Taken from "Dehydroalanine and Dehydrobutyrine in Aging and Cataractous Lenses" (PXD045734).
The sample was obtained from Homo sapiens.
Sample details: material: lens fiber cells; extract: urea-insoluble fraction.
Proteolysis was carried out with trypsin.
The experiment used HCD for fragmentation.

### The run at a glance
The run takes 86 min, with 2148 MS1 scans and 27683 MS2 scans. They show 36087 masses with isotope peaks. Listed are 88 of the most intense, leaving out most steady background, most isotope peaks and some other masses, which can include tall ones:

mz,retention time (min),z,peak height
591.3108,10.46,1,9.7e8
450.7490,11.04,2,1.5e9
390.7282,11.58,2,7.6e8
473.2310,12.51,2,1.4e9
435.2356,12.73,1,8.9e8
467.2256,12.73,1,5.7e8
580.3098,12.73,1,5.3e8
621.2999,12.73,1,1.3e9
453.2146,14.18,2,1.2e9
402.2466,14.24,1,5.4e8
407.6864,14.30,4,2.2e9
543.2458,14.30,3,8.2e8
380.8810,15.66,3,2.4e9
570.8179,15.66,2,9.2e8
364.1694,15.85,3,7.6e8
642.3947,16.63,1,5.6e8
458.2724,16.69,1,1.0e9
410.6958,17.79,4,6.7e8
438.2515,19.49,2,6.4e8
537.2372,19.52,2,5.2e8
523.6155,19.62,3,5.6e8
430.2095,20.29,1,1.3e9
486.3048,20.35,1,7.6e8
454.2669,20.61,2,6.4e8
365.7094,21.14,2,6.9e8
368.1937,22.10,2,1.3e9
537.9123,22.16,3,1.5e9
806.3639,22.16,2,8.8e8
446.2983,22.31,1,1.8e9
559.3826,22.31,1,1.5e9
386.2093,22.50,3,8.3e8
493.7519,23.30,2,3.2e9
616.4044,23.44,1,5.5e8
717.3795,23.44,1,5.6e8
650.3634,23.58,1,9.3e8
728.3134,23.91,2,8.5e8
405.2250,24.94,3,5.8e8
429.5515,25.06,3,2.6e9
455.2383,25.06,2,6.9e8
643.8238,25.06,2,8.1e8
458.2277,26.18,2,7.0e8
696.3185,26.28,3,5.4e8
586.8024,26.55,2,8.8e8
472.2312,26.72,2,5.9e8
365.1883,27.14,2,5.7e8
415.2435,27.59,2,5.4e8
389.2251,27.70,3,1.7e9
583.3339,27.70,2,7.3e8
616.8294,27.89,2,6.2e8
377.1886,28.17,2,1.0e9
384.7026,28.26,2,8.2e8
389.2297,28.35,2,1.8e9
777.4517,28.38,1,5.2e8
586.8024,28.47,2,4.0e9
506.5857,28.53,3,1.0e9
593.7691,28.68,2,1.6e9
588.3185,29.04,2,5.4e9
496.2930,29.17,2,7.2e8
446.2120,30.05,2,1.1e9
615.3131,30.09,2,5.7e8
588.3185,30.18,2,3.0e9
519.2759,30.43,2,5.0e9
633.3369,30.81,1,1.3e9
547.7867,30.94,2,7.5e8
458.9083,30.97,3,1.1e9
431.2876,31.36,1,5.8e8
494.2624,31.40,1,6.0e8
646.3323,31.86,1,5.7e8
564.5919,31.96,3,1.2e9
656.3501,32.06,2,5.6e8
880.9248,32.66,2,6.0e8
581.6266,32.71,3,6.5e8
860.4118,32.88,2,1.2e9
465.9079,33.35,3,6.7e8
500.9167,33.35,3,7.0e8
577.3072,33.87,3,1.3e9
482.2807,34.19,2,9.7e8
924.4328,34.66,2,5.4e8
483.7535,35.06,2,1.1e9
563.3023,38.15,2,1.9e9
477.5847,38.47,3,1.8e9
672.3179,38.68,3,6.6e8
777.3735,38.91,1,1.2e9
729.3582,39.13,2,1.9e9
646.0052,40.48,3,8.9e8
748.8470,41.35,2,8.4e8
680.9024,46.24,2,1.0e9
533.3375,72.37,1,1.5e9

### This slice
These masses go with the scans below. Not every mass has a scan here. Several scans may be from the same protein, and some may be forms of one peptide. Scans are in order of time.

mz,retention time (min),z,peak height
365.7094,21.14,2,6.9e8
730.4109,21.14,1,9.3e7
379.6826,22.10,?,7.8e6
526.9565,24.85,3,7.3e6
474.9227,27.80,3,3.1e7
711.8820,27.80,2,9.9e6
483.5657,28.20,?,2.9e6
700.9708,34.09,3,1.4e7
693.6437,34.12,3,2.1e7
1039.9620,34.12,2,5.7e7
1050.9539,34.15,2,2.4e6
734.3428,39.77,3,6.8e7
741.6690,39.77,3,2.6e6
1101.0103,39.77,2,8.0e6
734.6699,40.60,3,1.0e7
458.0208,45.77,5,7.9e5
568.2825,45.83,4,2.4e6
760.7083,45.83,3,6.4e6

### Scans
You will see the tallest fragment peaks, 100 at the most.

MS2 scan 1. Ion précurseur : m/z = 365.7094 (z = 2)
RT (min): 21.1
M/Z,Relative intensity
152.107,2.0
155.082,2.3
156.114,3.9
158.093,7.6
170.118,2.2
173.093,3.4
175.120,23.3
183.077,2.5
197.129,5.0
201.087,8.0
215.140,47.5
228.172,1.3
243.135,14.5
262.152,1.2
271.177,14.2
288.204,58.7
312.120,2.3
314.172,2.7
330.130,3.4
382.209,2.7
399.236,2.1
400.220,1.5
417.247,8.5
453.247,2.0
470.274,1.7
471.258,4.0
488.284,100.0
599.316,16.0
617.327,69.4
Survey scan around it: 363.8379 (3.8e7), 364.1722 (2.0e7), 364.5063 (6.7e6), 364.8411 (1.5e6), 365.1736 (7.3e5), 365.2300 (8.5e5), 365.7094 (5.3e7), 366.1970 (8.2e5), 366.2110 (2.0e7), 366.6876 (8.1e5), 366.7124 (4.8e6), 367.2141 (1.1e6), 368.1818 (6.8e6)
ID: LEAGNVK
Reliability: probable, 95%
From: Fibrillin-1 (FBN1, P35555)
Peaks accounted for: int EA-CO = 173.093, int EA-H2O = 183.077, int EA = 201.087, a2+ = 215.140, y2-H2O+ = 228.172, b2+ = 243.135, b3+ = 314.172, y4-H2O+ = 399.236, y4-NH3+ = 400.220, y4+ = 417.247, y5-NH3+ = 471.258, y5+ = 488.284, y6-H2O+ = 599.316, y6+ = 617.327

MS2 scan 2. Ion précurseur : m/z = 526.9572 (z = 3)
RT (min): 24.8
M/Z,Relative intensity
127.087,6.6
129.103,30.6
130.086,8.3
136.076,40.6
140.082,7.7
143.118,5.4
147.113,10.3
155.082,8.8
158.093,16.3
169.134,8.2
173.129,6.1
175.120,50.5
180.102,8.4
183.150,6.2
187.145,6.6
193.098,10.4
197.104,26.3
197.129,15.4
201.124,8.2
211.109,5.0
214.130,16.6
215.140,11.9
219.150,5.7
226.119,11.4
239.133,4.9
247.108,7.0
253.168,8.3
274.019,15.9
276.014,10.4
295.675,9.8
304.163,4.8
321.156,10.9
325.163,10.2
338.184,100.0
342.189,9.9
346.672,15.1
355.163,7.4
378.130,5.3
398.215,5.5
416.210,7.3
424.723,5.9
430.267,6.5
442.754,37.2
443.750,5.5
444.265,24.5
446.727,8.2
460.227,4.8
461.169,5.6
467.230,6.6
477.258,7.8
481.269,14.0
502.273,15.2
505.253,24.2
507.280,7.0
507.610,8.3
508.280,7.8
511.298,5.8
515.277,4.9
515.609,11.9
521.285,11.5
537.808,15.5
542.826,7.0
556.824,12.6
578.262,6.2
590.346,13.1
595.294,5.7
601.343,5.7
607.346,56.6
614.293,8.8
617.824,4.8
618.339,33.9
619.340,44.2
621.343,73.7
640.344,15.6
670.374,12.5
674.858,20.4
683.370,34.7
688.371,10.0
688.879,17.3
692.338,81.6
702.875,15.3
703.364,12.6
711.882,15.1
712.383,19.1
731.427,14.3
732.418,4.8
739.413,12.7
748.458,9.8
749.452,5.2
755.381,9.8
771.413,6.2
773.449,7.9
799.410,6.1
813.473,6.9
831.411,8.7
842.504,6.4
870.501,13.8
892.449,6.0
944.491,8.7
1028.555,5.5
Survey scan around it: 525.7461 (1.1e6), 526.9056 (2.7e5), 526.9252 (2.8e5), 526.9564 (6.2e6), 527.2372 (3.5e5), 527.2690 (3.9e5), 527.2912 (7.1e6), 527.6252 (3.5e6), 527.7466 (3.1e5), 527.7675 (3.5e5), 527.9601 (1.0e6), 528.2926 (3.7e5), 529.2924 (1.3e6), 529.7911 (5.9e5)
ID: GRQYLLRPQEYR
Reliability: secure, 99%
From: Gamma-crystallin C (CRYGC, P07315)
Peaks accounted for: imm(Y) = 136.076, y1-NH3+ = 158.093, y1+ = 175.120, b2-NH3+ = 197.104, b2+ = 214.130, int PQ = 226.119, y2-NH3+ = 321.156, b3-NH3+ = 325.163, y2+ = 338.184, b3+ = 342.189, y5++ = 346.672, int PQE = 355.163, y6-NH3++ = 416.210, y6++ = 424.723, b7++ = 444.265, y3+ = 467.230, a4+ = 477.258, y7++ = 481.269, b4+ = 505.253, prec-NH3+++ = 521.285, y8++ = 537.808, b9++ = 556.824, y4-NH3+ = 578.262, a5+ = 590.346, b5+ = 618.339, y9++ = 619.340, b10++ = 621.343, y10-NH3++ = 674.858, y10++ = 683.370, y5+ = 692.338, b11++ = 702.875, b6+ = 731.427, y6-NH3+ = 831.411, b7-NH3+ = 870.501, y7-NH3+ = 944.491

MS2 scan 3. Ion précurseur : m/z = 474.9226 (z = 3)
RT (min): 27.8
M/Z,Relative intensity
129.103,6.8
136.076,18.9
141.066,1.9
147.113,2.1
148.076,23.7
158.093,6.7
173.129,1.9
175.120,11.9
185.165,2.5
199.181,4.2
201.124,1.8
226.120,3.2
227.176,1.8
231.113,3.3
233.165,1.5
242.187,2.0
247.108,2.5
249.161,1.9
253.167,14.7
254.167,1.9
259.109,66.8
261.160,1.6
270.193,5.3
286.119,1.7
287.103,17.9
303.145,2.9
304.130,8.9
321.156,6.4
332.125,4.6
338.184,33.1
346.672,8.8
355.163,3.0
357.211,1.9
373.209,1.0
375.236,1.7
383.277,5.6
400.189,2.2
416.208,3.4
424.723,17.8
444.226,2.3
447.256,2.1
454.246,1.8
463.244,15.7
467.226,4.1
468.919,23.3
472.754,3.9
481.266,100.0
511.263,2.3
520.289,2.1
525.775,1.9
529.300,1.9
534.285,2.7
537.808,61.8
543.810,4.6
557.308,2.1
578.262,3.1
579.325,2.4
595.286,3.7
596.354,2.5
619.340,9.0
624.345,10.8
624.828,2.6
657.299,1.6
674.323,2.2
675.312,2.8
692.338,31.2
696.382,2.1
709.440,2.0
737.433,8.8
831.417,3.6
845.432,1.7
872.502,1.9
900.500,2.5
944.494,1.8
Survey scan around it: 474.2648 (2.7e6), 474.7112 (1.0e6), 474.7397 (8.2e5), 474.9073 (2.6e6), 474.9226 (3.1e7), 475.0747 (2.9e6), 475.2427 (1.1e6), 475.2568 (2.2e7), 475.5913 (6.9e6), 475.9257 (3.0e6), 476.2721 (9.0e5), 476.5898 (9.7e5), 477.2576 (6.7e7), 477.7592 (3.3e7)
Relative to scan 2, the neutral mass is about 156.10 Da lighter. Recurring here: scan 2's y2+, y3+, y5+, y5++, y6++, y7++, y8++ and y9++. Shifted by that mass, divided by the ion's charge: that scan's b11++ to 624.828 (b9++ here).
ID: (cam)-QYLLRPQEYR
Reliability: probable, 85%
From: Gamma-crystallin C (CRYGC, P07315)
Peaks accounted for: imm(Y) = 136.076, a1+ = 158.093, y1+ = 175.120, int LL-CO = 199.181, int PQ = 226.120, int LL = 227.176, int LR = 270.193, a2+ = 321.156, b2-NH3+ = 332.125, y2+ = 338.184, y5++ = 346.672, int PQE = 355.163, b5-H2O++ = 357.211, int LLR = 383.277, y6-NH3++ = 416.208, y6++ = 424.723, b3-H2O+ = 444.226, y3+ = 467.226, prec-H2O+++ = 468.919, y7-NH3++ = 472.754, y7++ = 481.266, int RPQE = 511.263, y8-NH3++ = 529.300, b8-H2O++ = 534.285, y8++ = 537.808, b4-H2O+ = 557.308, y4-NH3+ = 578.262, y4+ = 595.286, y9++ = 619.340, b9++ = 624.828, y5-H2O+ = 674.323, y5-NH3+ = 675.312, y5+ = 692.338, y6-NH3+ = 831.417, y7-NH3+ = 944.494

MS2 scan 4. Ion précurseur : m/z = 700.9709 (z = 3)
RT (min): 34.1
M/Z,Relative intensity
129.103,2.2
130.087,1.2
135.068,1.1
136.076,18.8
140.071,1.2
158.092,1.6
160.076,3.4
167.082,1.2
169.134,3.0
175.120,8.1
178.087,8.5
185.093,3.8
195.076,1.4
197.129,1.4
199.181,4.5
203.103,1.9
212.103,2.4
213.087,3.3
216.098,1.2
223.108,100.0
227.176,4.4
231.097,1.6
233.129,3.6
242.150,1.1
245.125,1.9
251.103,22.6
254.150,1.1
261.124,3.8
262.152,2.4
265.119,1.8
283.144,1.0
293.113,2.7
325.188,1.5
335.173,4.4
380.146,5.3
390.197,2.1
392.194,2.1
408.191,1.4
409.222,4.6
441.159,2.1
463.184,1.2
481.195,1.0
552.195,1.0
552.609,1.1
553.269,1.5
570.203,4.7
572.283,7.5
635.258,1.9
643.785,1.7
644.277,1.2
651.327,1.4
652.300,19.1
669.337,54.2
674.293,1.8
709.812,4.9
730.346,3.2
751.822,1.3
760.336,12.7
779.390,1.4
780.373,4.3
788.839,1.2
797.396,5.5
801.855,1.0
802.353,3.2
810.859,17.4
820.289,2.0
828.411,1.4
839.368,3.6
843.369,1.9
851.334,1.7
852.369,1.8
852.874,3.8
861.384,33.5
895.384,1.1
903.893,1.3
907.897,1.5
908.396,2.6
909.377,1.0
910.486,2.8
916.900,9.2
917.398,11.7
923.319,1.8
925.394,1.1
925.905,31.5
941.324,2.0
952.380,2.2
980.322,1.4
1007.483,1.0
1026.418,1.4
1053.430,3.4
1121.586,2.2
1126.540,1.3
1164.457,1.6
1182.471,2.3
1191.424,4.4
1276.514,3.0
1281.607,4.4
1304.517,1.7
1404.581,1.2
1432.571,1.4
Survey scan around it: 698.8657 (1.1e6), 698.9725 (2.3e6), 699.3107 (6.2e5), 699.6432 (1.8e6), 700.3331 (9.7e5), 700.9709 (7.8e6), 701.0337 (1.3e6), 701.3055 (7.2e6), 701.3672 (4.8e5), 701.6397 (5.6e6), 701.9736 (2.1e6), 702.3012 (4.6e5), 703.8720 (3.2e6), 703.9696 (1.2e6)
ID: SYETTTDC(cam)PNLQPYFSR plus a sodium ion in place of a proton (+21.982 Da), site not determined
Reliability: probable, 90%
From: Gamma-crystallin C (CRYGC, P07315)
Peaks accounted for: imm(Y) = 136.076, y1-NH3+ = 158.092, y1+ = 175.120, int TT-H2O = 185.093, int TT = 203.103, int PN = 212.103, int ET-H2O = 213.087, a2+ = 223.108, int ET = 231.097, int PY-CO = 233.129, int LQ = 242.150, y2-NH3+ = 245.125, b2+ = 251.103, int PY = 261.124, y2+ = 262.152, int YE-CO = 265.119, int YE = 293.113, int PNL = 325.188, y5++ = 335.173, b3+ = 380.146, y6-H2O++ = 390.197, y3-NH3+ = 392.194, int PYF = 408.191, y3+ = 409.222, int TTTD(na) = 441.159, b4-H2O+ = 463.184, b4+ = 481.195, y4+ = 572.283, y5-H2O+ = 651.327, y5+ = 669.337, y11++ = 709.812, y12-NH3++ = 751.822, y12++ = 760.336, y6-H2O+ = 779.390, y6-NH3+ = 780.373, y6+ = 797.396, y13-H2O++ = 801.855, y13-NH3++ = 802.353, y13++ = 810.859, y14-NH3++ = 852.874, y14++ = 861.384, y7+ = 910.486, y15-H2O++ = 916.900, y15-NH3++ = 917.398, y15++ = 925.905, b8+ = 980.322, y9+ = 1121.586, b10+ = 1191.424, a11+ = 1276.514, y10+ = 1281.607, b11+ = 1304.517, a12+ = 1404.581, b12+ = 1432.571

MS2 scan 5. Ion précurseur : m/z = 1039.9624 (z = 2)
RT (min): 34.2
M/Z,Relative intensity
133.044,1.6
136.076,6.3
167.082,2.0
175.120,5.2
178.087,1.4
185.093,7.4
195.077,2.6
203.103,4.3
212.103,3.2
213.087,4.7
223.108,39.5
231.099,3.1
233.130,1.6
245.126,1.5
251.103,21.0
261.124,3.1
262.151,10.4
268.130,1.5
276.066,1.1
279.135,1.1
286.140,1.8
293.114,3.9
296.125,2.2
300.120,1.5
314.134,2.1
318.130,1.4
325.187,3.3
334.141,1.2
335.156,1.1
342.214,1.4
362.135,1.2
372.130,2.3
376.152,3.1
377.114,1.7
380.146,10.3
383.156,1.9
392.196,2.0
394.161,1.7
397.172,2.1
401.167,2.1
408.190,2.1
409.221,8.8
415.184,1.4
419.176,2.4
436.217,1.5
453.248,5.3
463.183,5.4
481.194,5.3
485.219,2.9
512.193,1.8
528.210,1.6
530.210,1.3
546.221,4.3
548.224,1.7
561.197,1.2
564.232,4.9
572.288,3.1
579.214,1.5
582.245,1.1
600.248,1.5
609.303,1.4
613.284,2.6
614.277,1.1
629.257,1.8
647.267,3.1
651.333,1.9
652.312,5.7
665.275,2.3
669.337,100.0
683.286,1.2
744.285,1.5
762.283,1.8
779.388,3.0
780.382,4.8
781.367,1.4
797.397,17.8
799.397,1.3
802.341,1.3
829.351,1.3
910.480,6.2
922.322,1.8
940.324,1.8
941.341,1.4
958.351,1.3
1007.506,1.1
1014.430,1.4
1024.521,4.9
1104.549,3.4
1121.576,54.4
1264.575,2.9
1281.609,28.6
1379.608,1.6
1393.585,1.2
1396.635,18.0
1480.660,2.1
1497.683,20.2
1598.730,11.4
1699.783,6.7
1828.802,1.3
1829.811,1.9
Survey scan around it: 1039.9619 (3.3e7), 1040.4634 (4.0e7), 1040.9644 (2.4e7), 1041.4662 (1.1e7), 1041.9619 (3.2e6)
Compared with scan 4, the neutral mass is about 21.98 Da lighter. Recurring here: that scan's y2+, y3+, y4+, y5+, y6+, y7+, y9+ and y10+. Shifted by that mass: scan 4's b8+ to 958.351.
ID: SYETTTDC(cam)PNLQPYFSR
Reliability: secure, 99%
From: Gamma-crystallin C (CRYGC, P07315)
Peaks accounted for: imm(C(cam)) = 133.044, imm(Y) = 136.076, y1+ = 175.120, int TT-H2O = 185.093, int TT = 203.103, int PN = 212.103, int ET-H2O = 213.087, a2+ = 223.108, int ET = 231.099, int PY-CO = 233.130, y2-NH3+ = 245.126, b2+ = 251.103, int PY = 261.124, y2+ = 262.151, int DC(cam) = 276.066, int YE = 293.114, int TTD-H2O = 300.120, int TTD = 318.130, int PNL = 325.187, b3-H2O+ = 362.135, int YET-H2O = 376.152, int TDC(cam) = 377.114, b3+ = 380.146, y3-NH3+ = 392.196, int YET = 394.161, int PYF = 408.190, y3+ = 409.221, int TTTD = 419.176, int PNLQ = 453.248, b4-H2O+ = 463.183, b4+ = 481.194, int C(cam)PNL = 485.219, b5-H2O+ = 564.232, y4+ = 572.288, b5+ = 582.245, y5-NH3+ = 652.312, b6-H2O+ = 665.275, y5+ = 669.337, b6+ = 683.286, y6-H2O+ = 779.388, y6+ = 797.397, y7+ = 910.480, b8+ = 958.351, y8-NH3+ = 1007.506, y8+ = 1024.521, y9-NH3+ = 1104.549, y9+ = 1121.576, y10-NH3+ = 1264.575, y10+ = 1281.609, y11-NH3+ = 1379.608, y11+ = 1396.635, y12-NH3+ = 1480.660, y12+ = 1497.683, y13+ = 1598.730, y14+ = 1699.783

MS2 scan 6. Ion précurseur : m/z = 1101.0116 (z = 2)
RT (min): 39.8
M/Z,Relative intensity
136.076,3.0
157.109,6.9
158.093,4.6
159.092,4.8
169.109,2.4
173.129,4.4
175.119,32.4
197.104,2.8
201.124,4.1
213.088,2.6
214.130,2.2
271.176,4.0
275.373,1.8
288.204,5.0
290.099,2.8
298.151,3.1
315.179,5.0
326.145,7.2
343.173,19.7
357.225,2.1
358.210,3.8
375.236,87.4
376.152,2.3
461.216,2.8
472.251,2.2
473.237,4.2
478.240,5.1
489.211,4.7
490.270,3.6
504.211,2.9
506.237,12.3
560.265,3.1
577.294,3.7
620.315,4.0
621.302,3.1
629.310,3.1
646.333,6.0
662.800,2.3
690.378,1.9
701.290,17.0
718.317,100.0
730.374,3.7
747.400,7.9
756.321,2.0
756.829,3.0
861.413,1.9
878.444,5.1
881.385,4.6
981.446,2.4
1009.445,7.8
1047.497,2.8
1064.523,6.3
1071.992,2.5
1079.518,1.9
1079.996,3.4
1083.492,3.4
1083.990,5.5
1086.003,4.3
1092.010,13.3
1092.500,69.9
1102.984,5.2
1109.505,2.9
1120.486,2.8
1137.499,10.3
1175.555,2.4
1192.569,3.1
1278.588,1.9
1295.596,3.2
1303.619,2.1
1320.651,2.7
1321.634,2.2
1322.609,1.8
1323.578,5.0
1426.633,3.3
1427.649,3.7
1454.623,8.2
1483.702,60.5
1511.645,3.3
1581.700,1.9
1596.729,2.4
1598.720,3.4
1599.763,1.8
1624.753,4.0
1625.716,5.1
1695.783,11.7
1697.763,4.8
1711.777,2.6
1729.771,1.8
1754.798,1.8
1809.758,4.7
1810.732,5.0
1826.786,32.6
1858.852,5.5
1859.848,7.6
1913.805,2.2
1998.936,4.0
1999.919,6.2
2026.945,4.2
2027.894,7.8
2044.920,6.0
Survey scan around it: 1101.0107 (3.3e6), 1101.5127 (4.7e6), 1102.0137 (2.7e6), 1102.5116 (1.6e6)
ID: RGEYPDYQQWMGLSDSIR
Reliability: secure, 99%
From: Gamma-crystallin C (CRYGC, P07315) (or a close relative)
Peaks accounted for: imm(Y) = 136.076, y1-H2O+ = 157.109, y1-NH3+ = 158.093, imm(W) = 159.092, int LS-CO = 173.129, y1+ = 175.119, b2-NH3+ = 197.104, int LS = 201.124, int PD = 213.088, b2+ = 214.130, y2-NH3+ = 271.176, y2+ = 288.204, int SDS = 290.099, a3+ = 315.179, b3-NH3+ = 326.145, b3+ = 343.173, y3-H2O+ = 357.225, y3-NH3+ = 358.210, y3+ = 375.236, int YPD = 376.152, y4-H2O+ = 472.251, y4-NH3+ = 473.237, a4+ = 478.240, b4-NH3+ = 489.211, y4+ = 490.270, int PDYQ = 504.211, b4+ = 506.237, y5-NH3+ = 560.265, y5+ = 577.294, y6+ = 690.378, b6-NH3+ = 701.290, b6+ = 718.317, y7-NH3+ = 730.374, y7+ = 747.400, b12++ = 756.321, b12++ iso1 = 756.829, y8-NH3+ = 861.413, y8+ = 878.444, b7+ = 881.385, a8+ = 981.446, b8+ = 1009.445, y9-NH3+ = 1047.497, y9+ = 1064.523, prec-H2O++ = 1092.010, prec-NH3++ = 1092.500, a9+ = 1109.505, b9-NH3+ = 1120.486, b9+ = 1137.499, y10-NH3+ = 1175.555, y10+ = 1192.569, y11-NH3+ = 1303.619, y11+ = 1320.651, b10+ = 1323.578, a11+ = 1426.633, b11+ = 1454.623, y12+ = 1483.702, b12+ = 1511.645, y13-NH3+ = 1581.700, y13+ = 1598.720, y14+ = 1695.783, b14+ = 1711.777, b15-NH3+ = 1809.758, b15+ = 1826.786, y15+ = 1858.852, y15+ iso1 = 1859.848, b16+ = 1913.805, y17-NH3+ = 2027.894, y17+ = 2044.920

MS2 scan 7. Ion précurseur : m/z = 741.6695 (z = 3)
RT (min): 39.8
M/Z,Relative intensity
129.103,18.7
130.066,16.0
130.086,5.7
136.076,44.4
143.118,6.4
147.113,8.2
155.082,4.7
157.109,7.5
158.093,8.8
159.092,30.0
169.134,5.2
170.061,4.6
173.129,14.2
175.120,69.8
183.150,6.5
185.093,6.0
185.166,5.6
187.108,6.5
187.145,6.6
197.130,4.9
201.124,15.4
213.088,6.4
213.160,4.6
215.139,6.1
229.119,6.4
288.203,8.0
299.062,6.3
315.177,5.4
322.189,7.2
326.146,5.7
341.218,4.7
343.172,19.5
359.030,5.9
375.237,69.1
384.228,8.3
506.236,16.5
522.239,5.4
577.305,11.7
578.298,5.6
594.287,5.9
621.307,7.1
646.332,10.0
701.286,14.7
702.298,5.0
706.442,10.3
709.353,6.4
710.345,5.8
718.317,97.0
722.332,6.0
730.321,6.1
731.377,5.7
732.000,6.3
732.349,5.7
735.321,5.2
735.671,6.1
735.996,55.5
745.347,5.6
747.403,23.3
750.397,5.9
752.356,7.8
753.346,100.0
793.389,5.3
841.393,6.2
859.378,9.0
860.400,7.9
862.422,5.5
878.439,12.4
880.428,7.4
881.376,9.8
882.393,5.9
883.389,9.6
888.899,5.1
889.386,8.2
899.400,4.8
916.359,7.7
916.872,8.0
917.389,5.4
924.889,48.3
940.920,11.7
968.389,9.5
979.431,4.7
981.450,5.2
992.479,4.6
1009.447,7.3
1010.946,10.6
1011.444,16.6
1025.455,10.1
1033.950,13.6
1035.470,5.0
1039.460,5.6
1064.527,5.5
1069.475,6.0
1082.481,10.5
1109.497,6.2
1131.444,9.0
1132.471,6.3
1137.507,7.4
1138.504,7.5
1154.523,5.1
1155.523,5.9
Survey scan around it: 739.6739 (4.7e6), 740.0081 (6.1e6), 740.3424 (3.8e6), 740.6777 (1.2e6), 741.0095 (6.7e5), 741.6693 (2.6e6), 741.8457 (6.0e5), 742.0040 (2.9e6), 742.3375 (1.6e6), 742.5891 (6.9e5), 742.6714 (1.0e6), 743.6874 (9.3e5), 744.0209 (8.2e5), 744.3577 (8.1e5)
ID: unidentified

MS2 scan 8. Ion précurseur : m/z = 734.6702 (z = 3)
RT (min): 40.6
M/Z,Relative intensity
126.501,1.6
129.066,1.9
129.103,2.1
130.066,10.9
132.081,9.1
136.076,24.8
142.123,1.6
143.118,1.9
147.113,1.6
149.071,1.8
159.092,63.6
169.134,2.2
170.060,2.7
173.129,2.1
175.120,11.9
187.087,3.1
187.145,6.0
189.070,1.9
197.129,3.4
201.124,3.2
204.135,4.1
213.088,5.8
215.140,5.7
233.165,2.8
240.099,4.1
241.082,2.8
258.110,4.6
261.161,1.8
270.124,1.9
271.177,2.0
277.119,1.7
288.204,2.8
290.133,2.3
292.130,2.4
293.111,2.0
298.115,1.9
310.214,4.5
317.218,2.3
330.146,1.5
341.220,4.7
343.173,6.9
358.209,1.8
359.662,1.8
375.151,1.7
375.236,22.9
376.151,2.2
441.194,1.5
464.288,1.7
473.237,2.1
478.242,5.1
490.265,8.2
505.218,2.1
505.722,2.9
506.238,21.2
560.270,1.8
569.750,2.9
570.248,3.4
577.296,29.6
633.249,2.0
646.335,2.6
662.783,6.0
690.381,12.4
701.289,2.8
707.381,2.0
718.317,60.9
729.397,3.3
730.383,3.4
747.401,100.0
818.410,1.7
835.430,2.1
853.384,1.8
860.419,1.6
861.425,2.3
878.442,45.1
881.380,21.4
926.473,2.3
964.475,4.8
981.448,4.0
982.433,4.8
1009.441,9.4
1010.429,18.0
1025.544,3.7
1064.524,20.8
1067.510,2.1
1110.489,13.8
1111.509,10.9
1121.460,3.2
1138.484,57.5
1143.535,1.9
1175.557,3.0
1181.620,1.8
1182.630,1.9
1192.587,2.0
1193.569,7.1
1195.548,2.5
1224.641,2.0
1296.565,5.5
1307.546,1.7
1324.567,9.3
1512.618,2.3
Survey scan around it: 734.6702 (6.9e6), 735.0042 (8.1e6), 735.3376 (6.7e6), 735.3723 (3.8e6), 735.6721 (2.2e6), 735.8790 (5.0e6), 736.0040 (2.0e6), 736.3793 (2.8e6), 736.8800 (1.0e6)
Compared with scan 6, the neutral mass is about 0.98 Da heavier. Shared peaks include scan 6's y2+, y3+, y4+, y5+, y6+, y7+, y8+ and y9+. Shifted by that mass: that scan's b9+ to 1138.484, b10+ to 1324.567, b12+ to 1512.618, y10+ to 1193.569.
ID: RGEYPDYQQ(deam)WMGLSDSIR
Reliability: favoured, 70%
Next best: RGEYPDYQ(deam)QWMGLSDSIR - outside chance, 30%
From: Gamma-crystallin C (CRYGC, P07315) (or a close relative)
Fragments explained for the leading candidate: imm(Y) = 136.076, imm(W) = 159.092, int LS-CO = 173.129, y1+ = 175.120, int MG = 189.070, int LS = 201.124, int PD = 213.088, int QQ(deam) = 258.110, y2-NH3+ = 271.177, y2+ = 288.204, int YQ = 292.130, b3+ = 343.173, y3-NH3+ = 358.209, b6++ = 359.662, int WMG = 375.151, y3+ = 375.236, int YPD = 376.151, b7++ = 441.194, y4-NH3+ = 473.237, a4+ = 478.242, y4+ = 490.265, b4+ = 506.238, y5-NH3+ = 560.270, b9++ = 569.750, b9++ iso1 = 570.248, y5+ = 577.296, int PDYQQ(deam) = 633.249, b10++ = 662.783, y6+ = 690.381, b6-NH3+ = 701.289, b6+ = 718.317, y7-H2O+ = 729.397, y7+ = 747.401, a7+ = 853.384, y8+ = 878.442, b7+ = 881.380, a8+ = 981.448, b8+ = 1009.441, y9+ = 1064.524, a9+ = 1110.489, b9-NH3+ = 1121.460, b9+ = 1138.484, y10-H2O+ = 1175.557, y10+ = 1193.569, a10+ = 1296.565, b10-NH3+ = 1307.546, b10+ = 1324.567, b12+ = 1512.618

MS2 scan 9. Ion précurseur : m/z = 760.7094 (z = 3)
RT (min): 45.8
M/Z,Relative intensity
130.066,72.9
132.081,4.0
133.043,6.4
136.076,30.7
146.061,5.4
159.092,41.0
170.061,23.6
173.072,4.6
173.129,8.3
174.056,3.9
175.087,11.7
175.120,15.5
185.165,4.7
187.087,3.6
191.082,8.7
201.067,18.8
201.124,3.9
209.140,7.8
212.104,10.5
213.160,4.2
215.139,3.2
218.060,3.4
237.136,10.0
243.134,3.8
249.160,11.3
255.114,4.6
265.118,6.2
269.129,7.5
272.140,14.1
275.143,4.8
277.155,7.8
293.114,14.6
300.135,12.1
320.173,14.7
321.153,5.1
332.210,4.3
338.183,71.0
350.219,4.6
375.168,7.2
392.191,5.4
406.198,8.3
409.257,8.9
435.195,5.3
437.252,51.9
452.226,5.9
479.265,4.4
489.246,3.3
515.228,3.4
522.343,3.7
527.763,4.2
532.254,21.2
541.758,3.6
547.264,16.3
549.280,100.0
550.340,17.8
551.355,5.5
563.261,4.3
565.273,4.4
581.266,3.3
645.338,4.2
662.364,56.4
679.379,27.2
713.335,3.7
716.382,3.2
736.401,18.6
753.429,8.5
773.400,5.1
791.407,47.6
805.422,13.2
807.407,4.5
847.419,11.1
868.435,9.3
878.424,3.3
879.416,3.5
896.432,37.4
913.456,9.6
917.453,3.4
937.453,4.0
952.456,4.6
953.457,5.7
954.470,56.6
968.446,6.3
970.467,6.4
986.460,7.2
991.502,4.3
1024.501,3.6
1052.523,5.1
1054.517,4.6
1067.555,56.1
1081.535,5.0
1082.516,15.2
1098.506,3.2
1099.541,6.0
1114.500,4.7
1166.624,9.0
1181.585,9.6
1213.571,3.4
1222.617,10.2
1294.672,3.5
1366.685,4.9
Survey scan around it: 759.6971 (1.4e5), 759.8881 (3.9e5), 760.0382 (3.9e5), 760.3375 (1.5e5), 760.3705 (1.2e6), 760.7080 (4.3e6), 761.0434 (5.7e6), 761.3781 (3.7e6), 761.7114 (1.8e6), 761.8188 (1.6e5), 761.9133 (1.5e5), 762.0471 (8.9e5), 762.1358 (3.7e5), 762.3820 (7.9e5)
ID: SLHVLEGC(cam)W(diox)VLYELPNYR
Reliability: probable, 85%
From: Gamma-crystallin C (CRYGC, P07315)
Peaks accounted for: imm(C(cam)) = 133.043, imm(Y) = 136.076, imm(W) = 159.092, a2+ = 173.129, y1+ = 175.120, int VL-CO = 185.165, b2+ = 201.124, int HV-CO = 209.140, int PN = 212.104, int VL = 213.160, int LE-CO = 215.139, int GC(cam) = 218.060, int HV = 237.136, int LE = 243.134, int LY-CO = 249.160, int YE-CO = 265.118, y4++ = 275.143, int LY = 277.155, int YE = 293.114, b3-H2O+ = 320.173, y2-NH3+ = 321.153, b3+ = 338.183, int LHV = 350.219, int PNY = 375.168, int LYE = 406.198, a4+ = 409.257, y3-NH3+ = 435.195, b4+ = 437.252, y3+ = 452.226, int HVLE = 479.265, a5+ = 522.343, y4-NH3+ = 532.254, y4+ = 549.280, b5+ = 550.340, y5-NH3+ = 645.338, y5+ = 662.364, b6+ = 679.379, b7+ = 736.401, y6-H2O+ = 773.400, y6+ = 791.407, a8+ = 868.435, b8-H2O+ = 878.424, b8+ = 896.432, y7-NH3+ = 937.453, y7+ = 954.470, y8+ = 1067.555, b9+ = 1114.500, y9+ = 1166.624, b10+ = 1213.571, y10-H2O+ = 1366.685

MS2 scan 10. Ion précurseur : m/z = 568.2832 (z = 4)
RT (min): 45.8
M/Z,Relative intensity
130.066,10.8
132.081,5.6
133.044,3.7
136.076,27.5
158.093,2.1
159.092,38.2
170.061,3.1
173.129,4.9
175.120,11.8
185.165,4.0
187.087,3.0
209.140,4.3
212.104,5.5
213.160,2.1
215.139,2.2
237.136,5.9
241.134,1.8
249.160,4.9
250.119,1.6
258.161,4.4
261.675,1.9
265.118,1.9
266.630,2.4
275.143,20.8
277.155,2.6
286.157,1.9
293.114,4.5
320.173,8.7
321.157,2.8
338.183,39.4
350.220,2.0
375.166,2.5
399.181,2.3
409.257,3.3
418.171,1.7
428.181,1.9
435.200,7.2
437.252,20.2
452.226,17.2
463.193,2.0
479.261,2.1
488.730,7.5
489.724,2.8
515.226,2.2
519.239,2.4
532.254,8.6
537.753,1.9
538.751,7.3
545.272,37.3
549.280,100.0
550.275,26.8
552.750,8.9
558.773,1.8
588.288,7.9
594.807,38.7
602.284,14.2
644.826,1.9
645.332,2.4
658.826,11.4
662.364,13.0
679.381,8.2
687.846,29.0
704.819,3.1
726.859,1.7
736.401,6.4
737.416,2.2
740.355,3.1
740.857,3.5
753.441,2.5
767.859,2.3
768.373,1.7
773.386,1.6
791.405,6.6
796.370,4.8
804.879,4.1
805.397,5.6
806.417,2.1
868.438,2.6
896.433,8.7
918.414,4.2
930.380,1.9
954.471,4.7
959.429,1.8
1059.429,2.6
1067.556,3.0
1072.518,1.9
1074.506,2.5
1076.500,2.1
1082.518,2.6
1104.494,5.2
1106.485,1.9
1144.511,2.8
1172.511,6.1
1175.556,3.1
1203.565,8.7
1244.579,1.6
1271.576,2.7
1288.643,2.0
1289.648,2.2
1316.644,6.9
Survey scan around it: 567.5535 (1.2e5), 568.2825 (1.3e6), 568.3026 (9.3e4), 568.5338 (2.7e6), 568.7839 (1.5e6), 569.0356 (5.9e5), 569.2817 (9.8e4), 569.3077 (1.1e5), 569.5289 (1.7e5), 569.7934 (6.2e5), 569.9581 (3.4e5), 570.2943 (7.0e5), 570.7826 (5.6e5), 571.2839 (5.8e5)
ID: no reliable match

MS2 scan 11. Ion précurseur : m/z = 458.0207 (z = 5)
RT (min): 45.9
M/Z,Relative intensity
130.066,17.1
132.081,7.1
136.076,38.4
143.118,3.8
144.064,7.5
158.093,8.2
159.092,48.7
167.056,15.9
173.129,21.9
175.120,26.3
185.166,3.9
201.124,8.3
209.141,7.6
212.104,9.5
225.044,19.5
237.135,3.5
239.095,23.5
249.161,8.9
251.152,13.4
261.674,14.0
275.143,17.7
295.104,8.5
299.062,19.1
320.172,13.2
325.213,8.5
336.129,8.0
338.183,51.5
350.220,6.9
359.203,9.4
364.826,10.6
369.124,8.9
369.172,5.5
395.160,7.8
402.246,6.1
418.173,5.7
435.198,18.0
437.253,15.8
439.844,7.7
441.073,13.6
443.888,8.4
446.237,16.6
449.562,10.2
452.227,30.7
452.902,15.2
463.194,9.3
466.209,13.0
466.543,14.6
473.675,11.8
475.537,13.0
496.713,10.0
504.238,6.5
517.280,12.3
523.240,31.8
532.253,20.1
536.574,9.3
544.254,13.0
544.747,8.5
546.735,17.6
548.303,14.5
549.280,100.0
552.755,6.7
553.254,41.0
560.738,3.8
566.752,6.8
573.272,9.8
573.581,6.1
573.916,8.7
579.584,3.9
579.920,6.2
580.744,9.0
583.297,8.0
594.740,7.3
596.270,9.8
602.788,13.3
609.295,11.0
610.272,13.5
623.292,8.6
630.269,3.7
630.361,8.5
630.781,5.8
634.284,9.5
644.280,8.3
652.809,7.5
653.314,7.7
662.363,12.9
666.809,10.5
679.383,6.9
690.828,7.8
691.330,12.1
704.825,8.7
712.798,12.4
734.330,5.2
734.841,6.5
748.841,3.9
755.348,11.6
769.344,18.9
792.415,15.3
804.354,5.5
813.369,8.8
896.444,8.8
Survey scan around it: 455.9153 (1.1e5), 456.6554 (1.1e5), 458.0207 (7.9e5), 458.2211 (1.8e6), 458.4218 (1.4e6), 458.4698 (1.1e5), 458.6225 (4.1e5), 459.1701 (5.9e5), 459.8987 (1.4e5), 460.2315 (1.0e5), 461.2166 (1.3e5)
Against scan 9, this peptide measures about 5.96 Da heavier. Recurring here: scan 9's b3+, b4+, b6+, y1+, y3+, y4+, y4++ and y5+.
ID: SLHVLEGC(cam)WVLYELPNYR, carrying a calcium ion in place of two protons (+37.947 Da) at an undetermined site
Reliability: probable, 90%
From: Gamma-crystallin C (CRYGC, P07315)
Peaks accounted for: imm(Y) = 136.076, y1-NH3+ = 158.093, imm(W) = 159.092, a2+ = 173.129, y1+ = 175.120, b2+ = 201.124, int HV-CO = 209.141, int PN = 212.104, int HV = 237.135, int LH = 251.152, y4++ = 275.143, b3-H2O+ = 320.172, b3+ = 338.183, int LHV = 350.220, y3-NH3+ = 435.198, b4+ = 437.253, y3+ = 452.227, y7++ = 496.713, y4-NH3+ = 532.253, y8-H2O++ = 544.254, y8-NH3++ = 544.747, y4+ = 549.280, y8++ = 553.254, y9++ = 602.788, y5+ = 662.363, b6+ = 679.383, y12++ = 804.354

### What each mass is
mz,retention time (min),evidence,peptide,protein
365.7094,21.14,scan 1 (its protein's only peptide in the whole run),LEAGNVK,FBN1 (rests on one peptide)
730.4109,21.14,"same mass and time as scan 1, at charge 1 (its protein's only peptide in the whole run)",LEAGNVK,FBN1 (rests on one peptide)
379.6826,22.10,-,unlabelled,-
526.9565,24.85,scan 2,GRQYLLRPQEYR,CRYGC
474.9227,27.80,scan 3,(cam)-QYLLRPQEYR,CRYGC
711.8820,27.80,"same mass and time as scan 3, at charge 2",(cam)-QYLLRPQEYR,CRYGC
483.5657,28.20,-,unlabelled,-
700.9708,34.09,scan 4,SYETTTDC(cam)PNLQPYFSR with a sodium ion in place of a proton (+21.982 Da) (unlocalised),CRYGC
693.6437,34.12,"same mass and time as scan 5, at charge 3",SYETTTDC(cam)PNLQPYFSR,CRYGC
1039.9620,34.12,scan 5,SYETTTDC(cam)PNLQPYFSR,CRYGC
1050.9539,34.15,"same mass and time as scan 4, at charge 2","SYETTTDC(cam)PNLQPYFSR and a sodium ion in place of a proton (+21.982 Da), position not fixed by the fragments",CRYGC
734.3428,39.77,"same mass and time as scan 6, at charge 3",RGEYPDYQQWMGLSDSIR,CRYGC (or a close relative)
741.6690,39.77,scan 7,unlabelled,-
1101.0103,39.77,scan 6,RGEYPDYQQWMGLSDSIR,CRYGC (or a close relative)
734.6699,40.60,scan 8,RGEYPDYQQ(deam)WMGLSDSIR (site uncertain),CRYGC (or a close relative)
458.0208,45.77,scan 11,SLHVLEGC(cam)WVLYELPNYR with a calcium ion in place of two protons (+37.947 Da) (unlocalised),CRYGC
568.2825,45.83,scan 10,unlabelled,-
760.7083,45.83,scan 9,SLHVLEGC(cam)W(diox)VLYELPNYR,CRYGC

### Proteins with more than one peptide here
- Scans 2, 3, 4, 5, 6, 8, 9 and 11: 5 peptides of Gamma-crystallin C (CRYGC, P07315). These scans cover residues 16-32, 60-77 and 123-152 of its 174 residues. 1 of the peptides could also come from a close relative.